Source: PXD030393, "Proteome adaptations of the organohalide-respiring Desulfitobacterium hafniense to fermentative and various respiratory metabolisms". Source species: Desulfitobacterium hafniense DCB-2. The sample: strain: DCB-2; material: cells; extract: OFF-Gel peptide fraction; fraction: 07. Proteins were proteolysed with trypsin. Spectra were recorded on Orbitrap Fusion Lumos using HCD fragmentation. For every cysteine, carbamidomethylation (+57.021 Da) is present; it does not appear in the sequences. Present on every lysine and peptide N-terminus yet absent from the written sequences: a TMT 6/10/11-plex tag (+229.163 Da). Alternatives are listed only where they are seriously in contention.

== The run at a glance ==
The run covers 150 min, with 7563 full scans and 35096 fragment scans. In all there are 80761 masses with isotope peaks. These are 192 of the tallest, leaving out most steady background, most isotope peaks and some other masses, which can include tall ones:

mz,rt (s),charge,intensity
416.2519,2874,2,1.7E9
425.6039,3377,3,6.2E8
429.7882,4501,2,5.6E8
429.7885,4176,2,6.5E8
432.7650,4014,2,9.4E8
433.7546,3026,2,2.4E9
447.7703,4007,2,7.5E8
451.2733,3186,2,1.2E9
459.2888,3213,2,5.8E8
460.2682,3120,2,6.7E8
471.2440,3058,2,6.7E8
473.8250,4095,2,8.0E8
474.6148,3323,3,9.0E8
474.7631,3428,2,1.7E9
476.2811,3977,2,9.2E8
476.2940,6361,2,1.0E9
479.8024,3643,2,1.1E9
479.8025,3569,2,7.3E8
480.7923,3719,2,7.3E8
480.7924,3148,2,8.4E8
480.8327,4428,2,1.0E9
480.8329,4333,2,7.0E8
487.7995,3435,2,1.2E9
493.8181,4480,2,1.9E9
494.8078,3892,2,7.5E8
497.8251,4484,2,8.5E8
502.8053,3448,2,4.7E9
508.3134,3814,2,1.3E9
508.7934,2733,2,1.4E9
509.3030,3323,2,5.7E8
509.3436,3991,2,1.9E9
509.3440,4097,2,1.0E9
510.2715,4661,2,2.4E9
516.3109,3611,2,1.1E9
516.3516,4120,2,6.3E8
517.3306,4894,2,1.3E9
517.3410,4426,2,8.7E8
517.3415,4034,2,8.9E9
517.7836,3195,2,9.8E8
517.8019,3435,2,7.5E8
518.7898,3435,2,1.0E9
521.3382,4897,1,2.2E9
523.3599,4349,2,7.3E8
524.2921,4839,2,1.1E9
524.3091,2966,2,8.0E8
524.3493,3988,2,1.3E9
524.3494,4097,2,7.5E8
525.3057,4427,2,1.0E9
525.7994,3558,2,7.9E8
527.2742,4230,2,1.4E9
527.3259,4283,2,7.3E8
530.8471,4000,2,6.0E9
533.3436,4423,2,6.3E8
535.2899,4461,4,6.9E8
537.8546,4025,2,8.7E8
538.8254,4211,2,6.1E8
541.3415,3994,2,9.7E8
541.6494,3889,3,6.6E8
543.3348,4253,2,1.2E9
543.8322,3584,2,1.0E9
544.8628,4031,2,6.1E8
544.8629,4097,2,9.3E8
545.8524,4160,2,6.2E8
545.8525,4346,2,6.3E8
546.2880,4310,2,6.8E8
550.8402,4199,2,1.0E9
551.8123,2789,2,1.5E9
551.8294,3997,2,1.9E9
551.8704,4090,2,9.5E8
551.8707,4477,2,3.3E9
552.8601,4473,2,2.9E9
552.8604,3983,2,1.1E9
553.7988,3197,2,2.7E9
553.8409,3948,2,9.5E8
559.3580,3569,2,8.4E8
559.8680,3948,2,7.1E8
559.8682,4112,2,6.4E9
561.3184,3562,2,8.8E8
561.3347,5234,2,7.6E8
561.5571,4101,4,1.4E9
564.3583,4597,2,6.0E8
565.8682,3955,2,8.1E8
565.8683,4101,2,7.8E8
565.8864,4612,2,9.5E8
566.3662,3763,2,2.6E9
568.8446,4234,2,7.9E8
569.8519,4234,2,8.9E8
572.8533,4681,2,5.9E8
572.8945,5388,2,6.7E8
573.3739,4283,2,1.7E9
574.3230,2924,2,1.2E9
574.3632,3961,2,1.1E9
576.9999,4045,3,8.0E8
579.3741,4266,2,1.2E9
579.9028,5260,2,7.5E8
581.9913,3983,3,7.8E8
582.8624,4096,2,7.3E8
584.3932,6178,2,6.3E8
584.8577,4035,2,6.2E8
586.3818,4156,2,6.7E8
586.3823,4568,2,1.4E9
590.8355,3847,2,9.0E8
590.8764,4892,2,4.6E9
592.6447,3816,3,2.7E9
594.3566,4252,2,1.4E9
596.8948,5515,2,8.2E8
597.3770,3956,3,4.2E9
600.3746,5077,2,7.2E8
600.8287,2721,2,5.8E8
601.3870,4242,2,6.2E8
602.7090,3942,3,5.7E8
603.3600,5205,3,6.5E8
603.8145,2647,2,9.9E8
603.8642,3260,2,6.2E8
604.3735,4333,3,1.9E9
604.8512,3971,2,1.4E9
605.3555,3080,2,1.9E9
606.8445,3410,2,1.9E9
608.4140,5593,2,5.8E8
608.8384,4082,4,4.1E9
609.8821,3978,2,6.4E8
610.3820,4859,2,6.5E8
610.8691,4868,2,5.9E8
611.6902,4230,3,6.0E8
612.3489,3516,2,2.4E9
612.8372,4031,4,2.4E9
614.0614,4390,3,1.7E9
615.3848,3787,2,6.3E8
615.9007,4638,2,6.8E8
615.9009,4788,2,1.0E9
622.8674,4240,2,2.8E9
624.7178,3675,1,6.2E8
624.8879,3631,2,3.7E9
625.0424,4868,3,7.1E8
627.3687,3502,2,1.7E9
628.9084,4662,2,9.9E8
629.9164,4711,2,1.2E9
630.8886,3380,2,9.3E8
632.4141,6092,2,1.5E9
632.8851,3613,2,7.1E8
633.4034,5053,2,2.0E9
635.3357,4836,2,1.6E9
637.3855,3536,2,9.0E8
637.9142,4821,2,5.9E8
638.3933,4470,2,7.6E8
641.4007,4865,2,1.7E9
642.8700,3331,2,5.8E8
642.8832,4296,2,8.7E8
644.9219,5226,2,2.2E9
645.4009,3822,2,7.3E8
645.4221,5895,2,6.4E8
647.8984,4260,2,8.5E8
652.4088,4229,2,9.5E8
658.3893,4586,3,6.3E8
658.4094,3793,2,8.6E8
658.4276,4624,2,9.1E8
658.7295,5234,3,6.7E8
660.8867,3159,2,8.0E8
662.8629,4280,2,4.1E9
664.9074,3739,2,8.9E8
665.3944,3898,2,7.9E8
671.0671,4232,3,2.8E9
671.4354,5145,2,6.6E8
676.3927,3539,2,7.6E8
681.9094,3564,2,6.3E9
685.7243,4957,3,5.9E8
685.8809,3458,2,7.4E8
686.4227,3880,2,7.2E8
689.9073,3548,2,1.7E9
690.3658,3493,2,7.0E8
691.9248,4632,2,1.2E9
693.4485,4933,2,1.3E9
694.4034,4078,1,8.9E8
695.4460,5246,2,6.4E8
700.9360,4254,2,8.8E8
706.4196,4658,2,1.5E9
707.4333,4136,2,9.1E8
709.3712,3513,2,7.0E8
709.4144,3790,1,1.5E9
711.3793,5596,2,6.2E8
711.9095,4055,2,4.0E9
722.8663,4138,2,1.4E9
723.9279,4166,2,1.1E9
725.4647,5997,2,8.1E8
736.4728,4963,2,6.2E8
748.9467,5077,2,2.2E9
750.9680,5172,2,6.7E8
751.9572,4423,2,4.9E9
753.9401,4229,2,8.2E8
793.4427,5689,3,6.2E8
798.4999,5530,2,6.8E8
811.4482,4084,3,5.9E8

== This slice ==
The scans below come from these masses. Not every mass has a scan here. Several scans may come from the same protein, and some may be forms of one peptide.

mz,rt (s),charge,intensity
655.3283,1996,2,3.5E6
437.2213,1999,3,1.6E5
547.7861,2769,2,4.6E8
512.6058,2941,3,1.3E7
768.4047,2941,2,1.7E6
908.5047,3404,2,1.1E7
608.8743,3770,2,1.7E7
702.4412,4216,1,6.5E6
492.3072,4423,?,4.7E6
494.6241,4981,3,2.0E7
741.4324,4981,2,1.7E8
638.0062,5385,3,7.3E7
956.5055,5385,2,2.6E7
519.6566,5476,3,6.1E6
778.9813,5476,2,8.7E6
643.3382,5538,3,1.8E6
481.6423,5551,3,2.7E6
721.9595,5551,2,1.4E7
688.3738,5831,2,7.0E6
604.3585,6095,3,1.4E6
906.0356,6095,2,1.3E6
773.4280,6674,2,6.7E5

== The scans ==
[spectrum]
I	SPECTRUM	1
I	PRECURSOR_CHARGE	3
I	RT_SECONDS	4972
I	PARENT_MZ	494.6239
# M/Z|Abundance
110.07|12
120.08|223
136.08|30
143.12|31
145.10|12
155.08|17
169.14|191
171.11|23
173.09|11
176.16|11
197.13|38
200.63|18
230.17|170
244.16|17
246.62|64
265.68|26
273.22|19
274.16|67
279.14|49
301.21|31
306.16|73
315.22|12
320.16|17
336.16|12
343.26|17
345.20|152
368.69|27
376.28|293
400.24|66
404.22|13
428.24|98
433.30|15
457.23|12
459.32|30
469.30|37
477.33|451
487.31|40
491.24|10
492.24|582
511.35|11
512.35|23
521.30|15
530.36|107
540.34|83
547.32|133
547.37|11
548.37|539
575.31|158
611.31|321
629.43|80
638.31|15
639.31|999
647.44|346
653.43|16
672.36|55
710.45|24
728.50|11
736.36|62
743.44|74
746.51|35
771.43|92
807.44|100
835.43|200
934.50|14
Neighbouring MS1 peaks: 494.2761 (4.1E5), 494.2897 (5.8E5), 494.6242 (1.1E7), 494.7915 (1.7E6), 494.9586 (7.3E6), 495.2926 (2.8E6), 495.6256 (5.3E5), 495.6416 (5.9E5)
Annotation: 376.28 = y1 +K | 477.33 = y2 +T | 548.37 = y3 +A | 647.44 = y4 +V | 746.51 = y5 +V | 345.20 = b1 +D | 492.24 = b2 +M(ox) | 639.31 = b3 +F | 736.36 = b4 +P | 835.43 = b5 +V | 934.50 = b6 +V | 459.32 = y2-H2O | 530.36 = y3-H2O | 265.68 = y3-H2O++ | 629.43 = y4-H2O | 315.22 = y4-H2O++ | 728.50 = y5-H2O | 428.24 = b2-CH4SO | 575.31 = b3-CH4SO | 672.36 = b4-CH4SO | 771.43 = b5-CH4SO | 611.31 = a3 | 807.44 = a5 | 143.12 = internal VA-CO | 145.10 = internal AT-CO | 155.08 = internal AT-H2O | 169.14 = internal PV-CO | 171.11 = internal VA | 173.09 = internal AT | 197.13 = internal PV | 491.24 = internal M(ox)FPV | 120.08 = immonium F | 230.17 = tag ion
Candidates:
1. DM(ox)FPVVATK 0.99
From: Electron transfer flavoprotein alpha/beta-subunit (Dhaf_2775, B8FX80)

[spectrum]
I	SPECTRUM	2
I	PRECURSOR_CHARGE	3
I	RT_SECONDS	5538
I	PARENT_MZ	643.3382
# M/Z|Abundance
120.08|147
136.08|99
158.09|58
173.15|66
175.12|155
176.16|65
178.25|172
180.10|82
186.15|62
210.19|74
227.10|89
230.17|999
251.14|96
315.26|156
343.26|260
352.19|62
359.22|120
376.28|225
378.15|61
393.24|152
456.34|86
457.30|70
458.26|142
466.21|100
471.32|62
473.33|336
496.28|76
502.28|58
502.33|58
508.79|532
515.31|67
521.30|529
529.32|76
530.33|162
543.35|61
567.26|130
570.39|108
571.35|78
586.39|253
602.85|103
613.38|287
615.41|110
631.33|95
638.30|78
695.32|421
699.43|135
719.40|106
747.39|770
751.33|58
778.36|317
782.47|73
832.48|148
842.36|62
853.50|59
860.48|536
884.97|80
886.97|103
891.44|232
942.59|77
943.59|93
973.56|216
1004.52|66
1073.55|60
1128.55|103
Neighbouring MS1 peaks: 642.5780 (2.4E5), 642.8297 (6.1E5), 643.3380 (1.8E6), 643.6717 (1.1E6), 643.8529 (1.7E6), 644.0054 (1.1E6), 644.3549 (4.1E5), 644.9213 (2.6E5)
Annotation: 175.12 = y1 +R | 466.21 = y4 +AM(diox)G | 567.26 = y5 +T | 638.30 = y6 +A | 695.32 = y7 +G | 842.36 = y8 +M(ox) | 393.24 = b1 +Y | 521.30 = b2 +Q | 747.39 = b4 +PE | 860.48 = b5 +I | 973.56 = b6 +I | 158.09 = y1-NH3 | 378.15 = y3-NH3 | 778.36 = y8-CH4SO | 891.44 = y9-CH4SO | 1004.52 = y10-CH4SO | 719.40 = a4 | 832.48 = a5 | 136.08 = immonium Y | 230.17 = tag ion
Candidates:
1. YQPEIILM(ox)GATAM(diox)GR 0.85
From: Electron transfer flavoprotein alpha/beta-subunit (Dhaf_2775, B8FX80)

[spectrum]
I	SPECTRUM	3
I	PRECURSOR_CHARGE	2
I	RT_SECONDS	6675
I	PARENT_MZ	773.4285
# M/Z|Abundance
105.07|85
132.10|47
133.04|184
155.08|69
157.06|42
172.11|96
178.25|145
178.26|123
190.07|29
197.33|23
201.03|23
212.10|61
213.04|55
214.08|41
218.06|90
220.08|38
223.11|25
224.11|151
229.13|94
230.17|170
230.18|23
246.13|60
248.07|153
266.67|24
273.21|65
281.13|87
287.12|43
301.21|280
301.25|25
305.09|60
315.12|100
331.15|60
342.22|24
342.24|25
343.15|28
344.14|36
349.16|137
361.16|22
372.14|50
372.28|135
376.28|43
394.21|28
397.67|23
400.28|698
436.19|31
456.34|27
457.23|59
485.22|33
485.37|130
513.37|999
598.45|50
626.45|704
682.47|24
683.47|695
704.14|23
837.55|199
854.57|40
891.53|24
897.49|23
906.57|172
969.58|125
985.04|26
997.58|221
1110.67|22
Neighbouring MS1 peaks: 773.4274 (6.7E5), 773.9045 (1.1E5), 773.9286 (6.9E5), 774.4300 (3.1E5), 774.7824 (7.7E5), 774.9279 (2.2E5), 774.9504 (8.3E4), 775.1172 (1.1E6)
Annotation: 132.10 = y1 +L | 349.16 = y3 +CG | 436.19 = y4 +S | 301.21 = b1 +A | 400.28 = b2 +V | 513.37 = b3 +I | 626.45 = b4 +I | 683.47 = b5 +G | 837.55 = b7 +PG | 997.58 = b8 +C | 1110.67 = b9 +I | 331.15 = y3-H2O | 273.21 = a1 | 372.28 = a2 | 485.37 = a3 | 598.45 = a4 | 969.58 = a8 | 155.08 = internal GP | 190.07 = internal GC-CO | 212.10 = internal GPG | 218.06 = internal GC | 220.08 = internal SC-CO | 248.07 = internal SC | 305.09 = internal SCG | 315.12 = internal PGC | 343.15 = internal CIS-H2O | 361.16 = internal CIS | 372.14 = internal GPGC | 133.04 = immonium C(cam) | 230.17 = tag ion
Candidates:
1. AVIIGPGCISCGL 0.99
From: Electron transfer flavoprotein alpha/beta-subunit (Dhaf_2775, B8FX80)

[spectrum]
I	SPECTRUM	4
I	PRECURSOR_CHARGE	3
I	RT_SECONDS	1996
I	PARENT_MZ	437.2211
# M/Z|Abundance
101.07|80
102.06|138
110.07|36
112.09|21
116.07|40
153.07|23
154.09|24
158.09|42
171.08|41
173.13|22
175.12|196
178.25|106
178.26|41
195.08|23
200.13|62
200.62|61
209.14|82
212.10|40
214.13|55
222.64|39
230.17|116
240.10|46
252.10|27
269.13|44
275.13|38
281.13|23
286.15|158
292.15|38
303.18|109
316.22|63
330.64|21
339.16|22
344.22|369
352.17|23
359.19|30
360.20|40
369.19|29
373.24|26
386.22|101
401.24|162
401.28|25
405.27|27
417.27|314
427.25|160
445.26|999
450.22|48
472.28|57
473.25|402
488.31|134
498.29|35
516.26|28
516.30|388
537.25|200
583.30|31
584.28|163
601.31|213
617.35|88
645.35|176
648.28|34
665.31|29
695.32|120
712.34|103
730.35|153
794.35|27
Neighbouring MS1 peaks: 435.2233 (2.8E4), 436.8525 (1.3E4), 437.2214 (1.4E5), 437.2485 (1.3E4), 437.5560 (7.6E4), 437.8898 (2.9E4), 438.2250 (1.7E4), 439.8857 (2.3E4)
Annotation: 175.12 = y1 +R | 303.18 = y2 +Q | 450.22 = y3 +M(ox) | 537.25 = y4 +S | 269.13 = y4++ | 665.31 = y5 +Q | 794.35 = y6 +E | 344.22 = b1 +N | 445.26 = b2 +T | 516.30 = b3 +A | 645.35 = b4 +E | 158.09 = y1-NH3 | 286.15 = y2-NH3 | 386.22 = y3-CH4SO | 473.25 = y4-CH4SO | 601.31 = y5-CH4SO | 648.28 = y5-NH3 | 730.35 = y6-CH4SO | 427.25 = b2-H2O | 498.29 = b3-H2O | 316.22 = a1 | 417.27 = a2 | 488.31 = a3 | 617.35 = a4 | 101.07 = immonium Q | 102.06 = immonium E | 112.09 = immonium R-NH3 | 230.17 = tag ion
Candidates:
1. NTAEQSM(ox)QR 0.99
From: Methyl-accepting chemotaxis sensory transducer with Cache sensor (Dhaf_1328, B8G266)

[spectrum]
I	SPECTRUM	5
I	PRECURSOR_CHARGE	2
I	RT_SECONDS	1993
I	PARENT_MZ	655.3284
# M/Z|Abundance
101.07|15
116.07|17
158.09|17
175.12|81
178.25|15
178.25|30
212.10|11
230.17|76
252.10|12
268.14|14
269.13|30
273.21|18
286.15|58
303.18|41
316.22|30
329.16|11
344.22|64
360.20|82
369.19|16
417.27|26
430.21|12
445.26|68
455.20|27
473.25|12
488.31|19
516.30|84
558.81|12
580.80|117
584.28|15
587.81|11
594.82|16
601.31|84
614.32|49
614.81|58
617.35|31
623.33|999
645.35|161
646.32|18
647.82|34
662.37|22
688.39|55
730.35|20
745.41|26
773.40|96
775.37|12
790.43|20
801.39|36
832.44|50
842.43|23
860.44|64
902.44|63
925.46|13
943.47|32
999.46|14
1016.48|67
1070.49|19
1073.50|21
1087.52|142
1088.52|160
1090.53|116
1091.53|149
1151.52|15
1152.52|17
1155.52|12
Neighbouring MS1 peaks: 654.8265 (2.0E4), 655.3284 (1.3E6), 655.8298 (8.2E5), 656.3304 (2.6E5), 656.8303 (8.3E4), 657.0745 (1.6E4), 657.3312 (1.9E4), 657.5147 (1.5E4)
Same neutral mass as scan 4, in a different charge state and at about the same time. Shared peaks include that scan's b1, b2, b3, b4, y1, y2 and y4++.
Annotation: 175.12 = y1 +R | 303.18 = y2 +Q | 269.13 = y4++ +SM(ox) | 344.22 = b1 +N | 445.26 = b2 +T | 516.30 = b3 +A | 645.35 = b4 +E | 773.40 = b5 +Q | 860.44 = b6 +S | 158.09 = y1-NH3 | 286.15 = y2-NH3 | 473.25 = y4-CH4SO | 601.31 = y5-CH4SO | 730.35 = y6-CH4SO | 801.39 = y7-CH4SO | 902.44 = y8-CH4SO | 842.43 = b6-H2O | 943.47 = b7-CH4SO | 316.22 = a1 | 417.27 = a2 | 488.31 = a3 | 617.35 = a4 | 745.41 = a5 | 832.44 = a6 | 623.33 = parent-CH4SO++ | 646.32 = parent-H2O++ | 101.07 = immonium Q | 230.17 = tag ion
Candidates:
1. NTAEQSM(ox)QR 0.99
From: Methyl-accepting chemotaxis sensory transducer with Cache sensor (Dhaf_1328, B8G266)

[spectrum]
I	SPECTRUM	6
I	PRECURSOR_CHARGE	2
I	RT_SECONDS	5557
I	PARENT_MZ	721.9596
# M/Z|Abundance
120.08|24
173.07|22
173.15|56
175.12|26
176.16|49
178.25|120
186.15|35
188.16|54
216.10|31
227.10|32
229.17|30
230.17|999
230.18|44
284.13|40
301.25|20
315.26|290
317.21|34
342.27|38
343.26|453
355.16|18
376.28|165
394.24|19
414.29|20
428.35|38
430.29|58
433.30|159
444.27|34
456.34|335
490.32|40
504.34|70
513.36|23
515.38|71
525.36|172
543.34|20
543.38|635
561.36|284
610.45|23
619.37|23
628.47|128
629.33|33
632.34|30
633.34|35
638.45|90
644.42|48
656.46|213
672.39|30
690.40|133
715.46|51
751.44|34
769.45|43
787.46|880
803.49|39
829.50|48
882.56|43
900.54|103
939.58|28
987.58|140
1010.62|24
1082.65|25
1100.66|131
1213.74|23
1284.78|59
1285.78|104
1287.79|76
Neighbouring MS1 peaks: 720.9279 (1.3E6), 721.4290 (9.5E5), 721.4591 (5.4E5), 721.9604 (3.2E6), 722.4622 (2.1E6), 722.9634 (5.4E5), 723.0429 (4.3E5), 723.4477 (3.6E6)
Annotation: 376.28 = y1 +K | 433.30 = y2 +G | 504.34 = y3 +A | 561.36 = y4 +G | 690.40 = y5 +E | 787.46 = y6 +P | 394.24 = y6++ | 900.54 = y7 +L | 987.58 = y8 +S | 1100.66 = y9 +L | 343.26 = b1 +I | 456.34 = b2 +L | 543.38 = b3 +S | 656.46 = b4 +L | 882.56 = b6 +PE | 939.58 = b7 +G | 1010.62 = b8 +A | 672.39 = y5-H2O | 769.45 = y6-H2O | 1082.65 = y9-H2O | 525.36 = b3-H2O | 638.45 = b4-H2O | 315.26 = a1 | 428.35 = a2 | 515.38 = a3 | 628.47 = a4 | 227.10 = internal PE | 284.13 = internal PEG | 355.16 = internal PEGA | 230.17 = tag ion
Candidates:
1. ILSLPEGAGK 0.99
From: Electron transfer flavoprotein alpha/beta-subunit (Dhaf_2775, B8FX80)

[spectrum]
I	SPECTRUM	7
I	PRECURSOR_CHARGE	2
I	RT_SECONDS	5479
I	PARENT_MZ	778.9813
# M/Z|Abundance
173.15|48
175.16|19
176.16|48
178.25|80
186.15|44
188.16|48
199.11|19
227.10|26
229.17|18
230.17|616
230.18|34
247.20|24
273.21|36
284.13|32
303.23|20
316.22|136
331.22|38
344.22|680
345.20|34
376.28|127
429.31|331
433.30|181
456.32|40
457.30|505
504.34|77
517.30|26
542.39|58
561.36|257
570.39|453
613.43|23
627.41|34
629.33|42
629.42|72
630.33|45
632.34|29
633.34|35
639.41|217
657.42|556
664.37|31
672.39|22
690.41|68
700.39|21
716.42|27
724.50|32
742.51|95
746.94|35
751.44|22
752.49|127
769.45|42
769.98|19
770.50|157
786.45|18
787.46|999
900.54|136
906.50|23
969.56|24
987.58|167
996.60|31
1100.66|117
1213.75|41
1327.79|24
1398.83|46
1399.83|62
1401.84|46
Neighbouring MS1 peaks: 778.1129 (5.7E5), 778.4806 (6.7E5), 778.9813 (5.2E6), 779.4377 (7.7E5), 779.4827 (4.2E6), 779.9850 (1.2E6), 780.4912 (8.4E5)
Against scan 6, the neutral mass is about 114.04 Da heavier. The peaks in common include that scan's y2, y3, y4, y5, y6, y7, y8 and y9. Shifted by that mass: scan 6's b1 to 457.30 (b2 here), b2 to 570.39 (b3 here), b3 to 657.42 (b4 here), b4 to 770.50 (b5 here), b6 to 996.60 (b7 here).
Annotation: 376.28 = y1 +K | 433.30 = y2 +G | 504.34 = y3 +A | 561.36 = y4 +G | 690.41 = y5 +E | 787.46 = y6 +P | 900.54 = y7 +L | 987.58 = y8 +S | 1100.66 = y9 +L | 1213.75 = y10 +I | 344.22 = b1 +N | 457.30 = b2 +I | 570.39 = b3 +L | 657.42 = b4 +S | 770.50 = b5 +L | 996.60 = b7 +PE | 672.39 = y5-H2O | 769.45 = y6-H2O | 969.56 = y8-H2O | 639.41 = b4-H2O | 752.49 = b5-H2O | 316.22 = a1 | 429.31 = a2 | 542.39 = a3 | 629.42 = a4 | 742.51 = a5 | 769.98 = parent-H2O++ | 199.11 = internal PE-CO | 227.10 = internal PE | 284.13 = internal PEG | 230.17 = tag ion
Candidates:
1. NILSLPEGAGK 0.99
From: Electron transfer flavoprotein alpha/beta-subunit (Dhaf_2775, B8FX80)

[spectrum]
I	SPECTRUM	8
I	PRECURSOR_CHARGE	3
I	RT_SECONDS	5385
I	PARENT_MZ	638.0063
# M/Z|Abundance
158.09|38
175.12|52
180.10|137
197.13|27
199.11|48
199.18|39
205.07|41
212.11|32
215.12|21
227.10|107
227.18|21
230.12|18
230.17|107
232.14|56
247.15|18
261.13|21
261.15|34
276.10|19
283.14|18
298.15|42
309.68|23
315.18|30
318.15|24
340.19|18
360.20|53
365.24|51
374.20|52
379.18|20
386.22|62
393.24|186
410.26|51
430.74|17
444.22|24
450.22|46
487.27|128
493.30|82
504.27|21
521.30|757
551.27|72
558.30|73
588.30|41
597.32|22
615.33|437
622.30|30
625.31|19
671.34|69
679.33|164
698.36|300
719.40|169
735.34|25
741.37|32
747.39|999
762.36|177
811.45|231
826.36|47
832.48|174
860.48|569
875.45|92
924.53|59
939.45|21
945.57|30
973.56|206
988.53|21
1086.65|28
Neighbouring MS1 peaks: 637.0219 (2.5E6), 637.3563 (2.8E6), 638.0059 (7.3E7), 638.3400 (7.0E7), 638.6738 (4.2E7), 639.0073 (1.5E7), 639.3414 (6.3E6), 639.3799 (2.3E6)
Against scan 2, this peptide measures about 16.00 Da lighter. The peaks in common include that scan's b1, b2, b4, b5, b6 and y1. Moved by the same mass: scan 2's y4 to 450.22, y5 to 551.27, y6 to 622.30, y7 to 679.33, y8 to 826.36.
Annotation: 175.12 = y1 +R | 232.14 = y2 +G | 379.18 = y3 +M(ox) | 450.22 = y4 +A | 551.27 = y5 +T | 622.30 = y6 +A | 679.33 = y7 +G | 826.36 = y8 +M(ox) | 939.45 = y9 +L | 393.24 = b1 +Y | 521.30 = b2 +Q | 747.39 = b4 +PE | 860.48 = b5 +I | 973.56 = b6 +I | 1086.65 = b7 +L | 158.09 = y1-NH3 | 215.12 = y2-NH3 | 315.18 = y3-CH4SO | 386.22 = y4-CH4SO | 487.27 = y5-CH4SO | 558.30 = y6-CH4SO | 615.33 = y7-CH4SO | 762.36 = y8-CH4SO | 875.45 = y9-CH4SO | 988.53 = y10-CH4SO | 504.27 = b2-NH3 | 365.24 = a1 | 493.30 = a2 | 719.40 = a4 | 832.48 = a5 | 945.57 = a6 | 199.11 = internal PE-CO | 199.18 = internal II-CO | 205.07 = internal M(ox)G | 212.11 = internal GAT-H2O | 227.10 = internal PE | 227.18 = internal II | 230.12 = internal GAT | 261.13 = internal LM(ox) | 276.10 = internal M(ox)GA | 318.15 = internal LM(ox)G | 340.19 = internal PEI | 230.17 = tag ion
Candidates:
1. YQPEIILM(ox)GATAM(ox)GR 0.99
From: Electron transfer flavoprotein alpha/beta-subunit (Dhaf_2775, B8FX80)

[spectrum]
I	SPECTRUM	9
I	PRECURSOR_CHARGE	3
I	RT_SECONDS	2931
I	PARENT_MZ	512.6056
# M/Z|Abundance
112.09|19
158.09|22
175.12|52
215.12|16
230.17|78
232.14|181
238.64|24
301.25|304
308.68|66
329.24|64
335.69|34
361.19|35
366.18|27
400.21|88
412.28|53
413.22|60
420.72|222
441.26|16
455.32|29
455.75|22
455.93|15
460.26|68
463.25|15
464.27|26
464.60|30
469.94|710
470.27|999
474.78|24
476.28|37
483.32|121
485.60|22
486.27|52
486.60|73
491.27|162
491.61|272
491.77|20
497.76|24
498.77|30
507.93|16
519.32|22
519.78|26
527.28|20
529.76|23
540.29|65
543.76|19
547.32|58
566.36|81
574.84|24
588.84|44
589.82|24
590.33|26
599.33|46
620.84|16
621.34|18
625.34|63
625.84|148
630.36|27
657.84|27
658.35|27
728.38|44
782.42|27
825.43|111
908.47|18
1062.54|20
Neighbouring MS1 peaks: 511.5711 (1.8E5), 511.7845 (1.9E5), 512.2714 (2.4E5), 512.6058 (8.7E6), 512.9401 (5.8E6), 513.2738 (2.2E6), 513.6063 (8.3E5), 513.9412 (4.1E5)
Annotation: 175.12 = y1 +R | 232.14 = y2 +G | 361.19 = y3 +E | 460.26 = y4 +V | 308.68 = y5++ +R | 329.24 = b1 +V | 476.28 = b2 +M(ox) | 547.32 = b3 +A | 158.09 = y1-NH3 | 215.12 = y2-NH3 | 599.33 = y5-NH3 | 728.38 = y6-NH3 | 825.43 = y7-NH3 | 413.22 = y7-NH3++ | 412.28 = b2-CH4SO | 483.32 = b3-CH4SO | 630.36 = b4-CH4SO | 301.25 = a1 | 519.32 = a3 | 491.27 = parent-CH4SO+++ | 112.09 = immonium R-NH3 | 230.17 = tag ion | 491.61 = parent-CH4SO+++ 13C
Candidates:
1. VM(ox)AM(ox)PERVEGR 0.99
From: Electron transfer flavoprotein alpha/beta-subunit (Dhaf_2775, B8FX80)

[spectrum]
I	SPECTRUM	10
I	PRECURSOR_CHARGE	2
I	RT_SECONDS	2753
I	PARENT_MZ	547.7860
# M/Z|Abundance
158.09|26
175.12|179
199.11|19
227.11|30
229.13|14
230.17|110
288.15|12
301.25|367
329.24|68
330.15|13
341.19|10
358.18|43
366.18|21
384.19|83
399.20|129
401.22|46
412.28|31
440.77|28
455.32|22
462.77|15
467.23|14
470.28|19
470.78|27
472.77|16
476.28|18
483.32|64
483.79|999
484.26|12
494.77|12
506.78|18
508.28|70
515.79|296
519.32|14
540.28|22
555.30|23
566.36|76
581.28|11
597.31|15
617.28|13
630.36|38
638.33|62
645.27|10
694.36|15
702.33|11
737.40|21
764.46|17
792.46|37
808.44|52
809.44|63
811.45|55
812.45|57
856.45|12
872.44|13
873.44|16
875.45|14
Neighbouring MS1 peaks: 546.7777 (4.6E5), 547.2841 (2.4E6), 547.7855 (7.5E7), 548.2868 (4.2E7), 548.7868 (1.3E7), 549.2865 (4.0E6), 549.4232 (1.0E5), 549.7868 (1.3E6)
Compared with scan 9, this peptide measures about 441.24 Da lighter. Recurring here: that scan's b1, b2 and y1.
Annotation: 175.12 = y1 +R | 401.22 = y3 +PE | 329.24 = b1 +V | 476.28 = b2 +M(ox) | 694.36 = b4 +AM(ox) | 158.09 = y1-NH3 | 384.19 = y3-NH3 | 484.26 = y4-CH4SO | 555.30 = y5-CH4SO | 702.33 = y6-CH4SO | 412.28 = b2-CH4SO | 483.32 = b3-CH4SO | 630.36 = b4-CH4SO | 856.45 = b6-CH4SO | 301.25 = a1 | 519.32 = a3 | 515.79 = parent-CH4SO++ | 230.17 = tag ion
Candidates:
1. VM(ox)AM(ox)PER 0.98
From: Electron transfer flavoprotein alpha/beta-subunit (Dhaf_2775, B8FX80)

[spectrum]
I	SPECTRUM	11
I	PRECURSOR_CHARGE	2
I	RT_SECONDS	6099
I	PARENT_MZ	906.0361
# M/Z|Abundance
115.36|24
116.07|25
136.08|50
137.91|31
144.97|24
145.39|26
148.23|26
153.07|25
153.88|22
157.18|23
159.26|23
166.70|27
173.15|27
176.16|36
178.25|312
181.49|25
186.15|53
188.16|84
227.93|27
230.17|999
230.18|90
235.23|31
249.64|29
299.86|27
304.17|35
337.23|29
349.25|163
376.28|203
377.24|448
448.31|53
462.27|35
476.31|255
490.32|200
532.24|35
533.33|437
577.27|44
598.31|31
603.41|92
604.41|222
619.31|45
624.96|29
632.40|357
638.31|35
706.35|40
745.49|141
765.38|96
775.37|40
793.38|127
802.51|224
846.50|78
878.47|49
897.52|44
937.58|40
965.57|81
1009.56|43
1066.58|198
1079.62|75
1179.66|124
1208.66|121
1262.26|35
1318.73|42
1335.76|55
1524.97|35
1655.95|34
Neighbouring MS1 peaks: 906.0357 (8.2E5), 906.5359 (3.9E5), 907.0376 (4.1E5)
Annotation: 376.28 = y1 +K | 490.32 = y2 +N | 603.41 = y3 +I | 846.50 = y5 +NE | 1009.56 = y6 +Y | 1066.58 = y7 +G | 1179.66 = y8 +L | 1335.76 = y10 +GV | 377.24 = b1 +F | 476.31 = b2 +V | 533.33 = b3 +G | 632.40 = b4 +V | 745.49 = b5 +L | 802.51 = b6 +G | 965.57 = b7 +Y | 1079.62 = b8 +N | 1208.66 = b9 +E | 1318.73 = y10-NH3 | 349.25 = a1 | 448.31 = a2 | 604.41 = a4 | 937.58 = a7 | 897.52 = parent-NH3++ | 136.08 = immonium Y | 230.17 = tag ion
Candidates:
1. FVGVLGYNEINK 0.99
From: Methyl-accepting chemotaxis sensory transducer with Cache sensor (Dhaf_1328, B8G266)

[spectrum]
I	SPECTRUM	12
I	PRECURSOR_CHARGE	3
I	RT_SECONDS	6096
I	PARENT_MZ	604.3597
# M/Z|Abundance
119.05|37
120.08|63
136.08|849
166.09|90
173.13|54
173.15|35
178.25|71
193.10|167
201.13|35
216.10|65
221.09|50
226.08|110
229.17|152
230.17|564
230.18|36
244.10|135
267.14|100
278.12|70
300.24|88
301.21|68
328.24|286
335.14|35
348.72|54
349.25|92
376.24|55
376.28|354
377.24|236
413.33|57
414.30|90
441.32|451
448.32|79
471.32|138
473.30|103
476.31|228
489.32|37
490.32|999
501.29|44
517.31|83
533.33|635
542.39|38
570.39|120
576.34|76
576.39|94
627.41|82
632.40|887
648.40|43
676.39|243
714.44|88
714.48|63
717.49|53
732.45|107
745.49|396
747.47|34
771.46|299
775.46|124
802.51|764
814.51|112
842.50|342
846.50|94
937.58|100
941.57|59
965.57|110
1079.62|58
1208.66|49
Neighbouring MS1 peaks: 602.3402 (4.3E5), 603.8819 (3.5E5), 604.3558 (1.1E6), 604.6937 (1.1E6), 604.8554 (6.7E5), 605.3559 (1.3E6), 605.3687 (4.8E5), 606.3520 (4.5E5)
Same neutral mass as scan 11, at another charge and at about the same time. The peaks in common include that scan's b5, b6, b7, b8, b9, y1, y2 and y5.
Annotation: 376.28 = y1 +K | 490.32 = y2 +N | 732.45 = y4 +EI | 846.50 = y5 +N | 377.24 = b1 +F | 476.31 = b2 +V | 533.33 = b3 +G | 632.40 = b4 +V | 745.49 = b5 +L | 802.51 = b6 +G | 965.57 = b7 +Y | 1079.62 = b8 +N | 1208.66 = b9 +E | 473.30 = y2-NH3 | 714.44 = y4-H2O | 349.25 = a1 | 448.32 = a2 | 717.49 = a5 | 937.58 = a7 | 193.10 = internal GY-CO | 216.10 = internal NE-CO | 221.09 = internal GY | 226.08 = internal NE-H2O | 244.10 = internal NE | 278.12 = internal YN | 335.14 = internal GYN | 120.08 = immonium F | 136.08 = immonium Y | 230.17 = tag ion
Candidates:
1. FVGVLGYNEINK 0.99
From: Methyl-accepting chemotaxis sensory transducer with Cache sensor (Dhaf_1328, B8G266)

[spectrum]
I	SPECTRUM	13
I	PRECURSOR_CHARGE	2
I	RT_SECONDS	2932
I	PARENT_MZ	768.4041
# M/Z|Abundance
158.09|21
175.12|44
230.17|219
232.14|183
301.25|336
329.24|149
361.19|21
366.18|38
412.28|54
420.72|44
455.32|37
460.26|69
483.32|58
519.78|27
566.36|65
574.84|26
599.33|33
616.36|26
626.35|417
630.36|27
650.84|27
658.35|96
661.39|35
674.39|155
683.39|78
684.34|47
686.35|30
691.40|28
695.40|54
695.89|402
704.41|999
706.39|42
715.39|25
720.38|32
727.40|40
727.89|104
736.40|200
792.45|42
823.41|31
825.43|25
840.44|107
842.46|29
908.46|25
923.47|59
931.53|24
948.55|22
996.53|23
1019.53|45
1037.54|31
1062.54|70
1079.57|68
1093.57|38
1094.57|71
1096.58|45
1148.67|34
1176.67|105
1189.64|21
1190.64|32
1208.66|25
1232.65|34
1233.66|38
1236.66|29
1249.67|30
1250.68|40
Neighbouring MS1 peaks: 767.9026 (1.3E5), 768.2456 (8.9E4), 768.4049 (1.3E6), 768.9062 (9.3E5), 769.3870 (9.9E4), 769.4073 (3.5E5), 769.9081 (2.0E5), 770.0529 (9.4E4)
The same neutral mass as scan 9, in a different charge state and at about the same time. Recurring here: that scan's b1, y1, y2, y3 and y4.
Annotation: 175.12 = y1 +R | 232.14 = y2 +G | 361.19 = y3 +E | 460.26 = y4 +V | 616.36 = y5 +R | 842.46 = y7 +PE | 329.24 = b1 +V | 158.09 = y1-NH3 | 599.33 = y5-NH3 | 727.40 = y6-H2O | 825.43 = y7-NH3 | 996.53 = y9-CH4SO | 412.28 = b2-CH4SO | 483.32 = b3-CH4SO | 630.36 = b4-CH4SO | 301.25 = a1 | 736.40 = parent-CH4SO++ | 230.17 = tag ion
Candidates:
1. VM(ox)AM(ox)PERVEGR 0.99
From: Electron transfer flavoprotein alpha/beta-subunit (Dhaf_2775, B8FX80)

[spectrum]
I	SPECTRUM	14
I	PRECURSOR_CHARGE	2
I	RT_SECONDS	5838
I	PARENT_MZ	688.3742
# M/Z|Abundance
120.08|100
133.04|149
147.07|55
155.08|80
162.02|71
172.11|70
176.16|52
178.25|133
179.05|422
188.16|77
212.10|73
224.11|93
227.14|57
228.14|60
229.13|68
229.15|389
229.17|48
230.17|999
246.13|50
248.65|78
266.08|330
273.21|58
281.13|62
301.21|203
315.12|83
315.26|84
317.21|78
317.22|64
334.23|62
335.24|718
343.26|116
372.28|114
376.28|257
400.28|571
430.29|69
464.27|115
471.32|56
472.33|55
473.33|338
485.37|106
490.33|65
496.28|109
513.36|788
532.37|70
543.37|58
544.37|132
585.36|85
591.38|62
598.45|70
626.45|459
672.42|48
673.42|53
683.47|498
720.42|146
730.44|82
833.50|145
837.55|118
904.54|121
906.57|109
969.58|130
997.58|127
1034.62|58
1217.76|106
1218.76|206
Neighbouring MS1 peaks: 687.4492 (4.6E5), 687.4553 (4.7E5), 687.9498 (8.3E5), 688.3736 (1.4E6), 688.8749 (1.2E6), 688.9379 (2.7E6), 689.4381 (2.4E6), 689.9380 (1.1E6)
Relative to scan 3, this peptide measures about 170.11 Da lighter. Recurring here: scan 3's b1, b2, b3, b4, b5, b7 and b8. Shifted by that mass: that scan's y3 to 179.05 (y1 here), y4 to 266.08 (y2 here).
Annotation: 179.05 = y1 +C | 266.08 = y2 +S | 301.21 = b1 +A | 400.28 = b2 +V | 513.36 = b3 +I | 626.45 = b4 +I | 683.47 = b5 +G | 837.55 = b7 +PG | 997.58 = b8 +C | 273.21 = a1 | 372.28 = a2 | 485.37 = a3 | 598.45 = a4 | 969.58 = a8 | 212.10 = internal GPG | 315.12 = internal PGC | 133.04 = immonium C(cam) | 230.17 = tag ion
Candidates:
1. AVIIGPGCISC 0.99
From: Electron transfer flavoprotein alpha/beta-subunit (Dhaf_2775, B8FX80)

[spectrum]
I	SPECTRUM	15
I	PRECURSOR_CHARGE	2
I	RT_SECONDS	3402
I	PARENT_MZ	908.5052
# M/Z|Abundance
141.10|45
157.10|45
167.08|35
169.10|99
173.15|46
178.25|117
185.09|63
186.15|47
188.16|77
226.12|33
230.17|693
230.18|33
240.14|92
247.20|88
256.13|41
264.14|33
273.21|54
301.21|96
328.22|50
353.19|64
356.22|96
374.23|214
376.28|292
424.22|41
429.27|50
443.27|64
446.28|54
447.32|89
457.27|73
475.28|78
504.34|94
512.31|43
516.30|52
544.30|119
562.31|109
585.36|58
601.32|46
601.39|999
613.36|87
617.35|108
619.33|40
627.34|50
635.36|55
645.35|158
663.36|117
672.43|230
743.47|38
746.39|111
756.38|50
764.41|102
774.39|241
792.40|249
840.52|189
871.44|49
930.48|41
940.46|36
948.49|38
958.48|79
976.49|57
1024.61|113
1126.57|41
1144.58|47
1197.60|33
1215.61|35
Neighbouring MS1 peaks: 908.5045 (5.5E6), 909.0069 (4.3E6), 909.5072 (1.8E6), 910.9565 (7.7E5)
Annotation: -
Candidates: not identified

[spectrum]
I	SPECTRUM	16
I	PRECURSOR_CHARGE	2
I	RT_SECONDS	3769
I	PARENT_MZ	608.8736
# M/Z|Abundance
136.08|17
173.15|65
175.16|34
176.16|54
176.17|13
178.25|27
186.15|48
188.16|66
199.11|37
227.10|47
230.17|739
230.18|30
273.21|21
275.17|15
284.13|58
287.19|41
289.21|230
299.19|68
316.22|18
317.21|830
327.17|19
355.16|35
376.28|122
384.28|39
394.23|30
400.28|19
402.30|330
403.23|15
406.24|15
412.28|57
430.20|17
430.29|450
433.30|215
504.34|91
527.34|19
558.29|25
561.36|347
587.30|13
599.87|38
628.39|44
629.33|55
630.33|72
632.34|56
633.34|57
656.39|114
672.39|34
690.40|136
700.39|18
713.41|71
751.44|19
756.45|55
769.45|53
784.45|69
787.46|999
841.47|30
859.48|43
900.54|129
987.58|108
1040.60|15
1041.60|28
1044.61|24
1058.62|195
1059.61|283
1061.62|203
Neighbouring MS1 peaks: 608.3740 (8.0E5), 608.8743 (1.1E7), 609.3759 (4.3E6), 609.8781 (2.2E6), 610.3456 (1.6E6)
Against scan 6, the neutral mass is about 226.17 Da lighter. Shared peaks include scan 6's y1, y2, y3, y4, y5, y6, y6++ and y7. Shifted by that mass: scan 6's b3 to 317.21 (b1 here), b4 to 430.29 (b2 here), b6 to 656.39 (b4 here), b7 to 713.41 (b5 here), b8 to 784.45 (b6 here).
Annotation: 376.28 = y1 +K | 433.30 = y2 +G | 504.34 = y3 +A | 561.36 = y4 +G | 690.40 = y5 +E | 787.46 = y6 +P | 394.23 = y6++ | 900.54 = y7 +L | 317.21 = b1 +S | 430.29 = b2 +L | 527.34 = b3 +P | 656.39 = b4 +E | 713.41 = b5 +G | 784.45 = b6 +A | 841.47 = b7 +G | 672.39 = y5-H2O | 769.45 = y6-H2O | 412.28 = b2-H2O | 289.21 = a1 | 402.30 = a2 | 628.39 = a4 | 756.45 = a6 | 599.87 = parent-H2O++ | 199.11 = internal PE-CO | 227.10 = internal PE | 284.13 = internal PEG | 355.16 = internal PEGA | 230.17 = tag ion
Candidates:
1. SLPEGAGK 0.99
From: Electron transfer flavoprotein alpha/beta-subunit (Dhaf_2775, B8FX80)

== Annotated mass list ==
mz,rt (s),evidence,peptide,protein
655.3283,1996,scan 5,NTAEQSM(ox)QR,Methyl-accepting chemotaxis sensory transducer with Cache sensor (B8G266)
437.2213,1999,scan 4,NTAEQSM(ox)QR,Methyl-accepting chemotaxis sensory transducer with Cache sensor (B8G266)
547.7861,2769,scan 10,VM(ox)AM(ox)PER,Electron transfer flavoprotein alpha/beta-subunit (B8FX80)
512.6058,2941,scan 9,VM(ox)AM(ox)PERVEGR,Electron transfer flavoprotein alpha/beta-subunit (B8FX80)
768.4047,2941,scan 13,VM(ox)AM(ox)PERVEGR,Electron transfer flavoprotein alpha/beta-subunit (B8FX80)
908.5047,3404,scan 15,no label,-
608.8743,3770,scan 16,SLPEGAGK,Electron transfer flavoprotein alpha/beta-subunit (B8FX80)
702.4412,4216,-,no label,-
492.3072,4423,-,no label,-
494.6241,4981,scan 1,DM(ox)FPVVATK,Electron transfer flavoprotein alpha/beta-subunit (B8FX80)
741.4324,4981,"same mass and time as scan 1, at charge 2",DM(ox)FPVVATK,Electron transfer flavoprotein alpha/beta-subunit (B8FX80)
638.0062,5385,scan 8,YQPEIILM(ox)GATAM(ox)GR,Electron transfer flavoprotein alpha/beta-subunit (B8FX80)
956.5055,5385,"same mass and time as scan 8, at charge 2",YQPEIILM(ox)GATAM(ox)GR,Electron transfer flavoprotein alpha/beta-subunit (B8FX80)
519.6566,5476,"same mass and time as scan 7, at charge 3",NILSLPEGAGK,Electron transfer flavoprotein alpha/beta-subunit (B8FX80)
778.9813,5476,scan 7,NILSLPEGAGK,Electron transfer flavoprotein alpha/beta-subunit (B8FX80)
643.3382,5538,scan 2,YQPEIILM(ox)GATAM(diox)GR,Electron transfer flavoprotein alpha/beta-subunit (B8FX80)
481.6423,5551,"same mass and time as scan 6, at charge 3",ILSLPEGAGK,Electron transfer flavoprotein alpha/beta-subunit (B8FX80)
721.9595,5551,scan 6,ILSLPEGAGK,Electron transfer flavoprotein alpha/beta-subunit (B8FX80)
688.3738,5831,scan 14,AVIIGPGCISC,Electron transfer flavoprotein alpha/beta-subunit (B8FX80)
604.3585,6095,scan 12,FVGVLGYNEINK,Methyl-accepting chemotaxis sensory transducer with Cache sensor (B8G266)
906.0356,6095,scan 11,FVGVLGYNEINK,Methyl-accepting chemotaxis sensory transducer with Cache sensor (B8G266)
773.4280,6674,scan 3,AVIIGPGCISCGL,Electron transfer flavoprotein alpha/beta-subunit (B8FX80)

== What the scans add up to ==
- Scans 1, 2, 3, 6, 7, 8, 9, 10, 13, 14 and 16: 9 peptides of Electron transfer flavoprotein alpha/beta-subunit (Dhaf_2775, B8FX80). These scans cover residues 2-14, 51-61, 182-205 and 257-267 of its 428 residues.
- Scans 4, 5, 11 and 12: 2 peptides of Methyl-accepting chemotaxis sensory transducer with Cache sensor (Dhaf_1328, B8G266). These scans cover residues 42-50 and 261-272 of its 658 residues.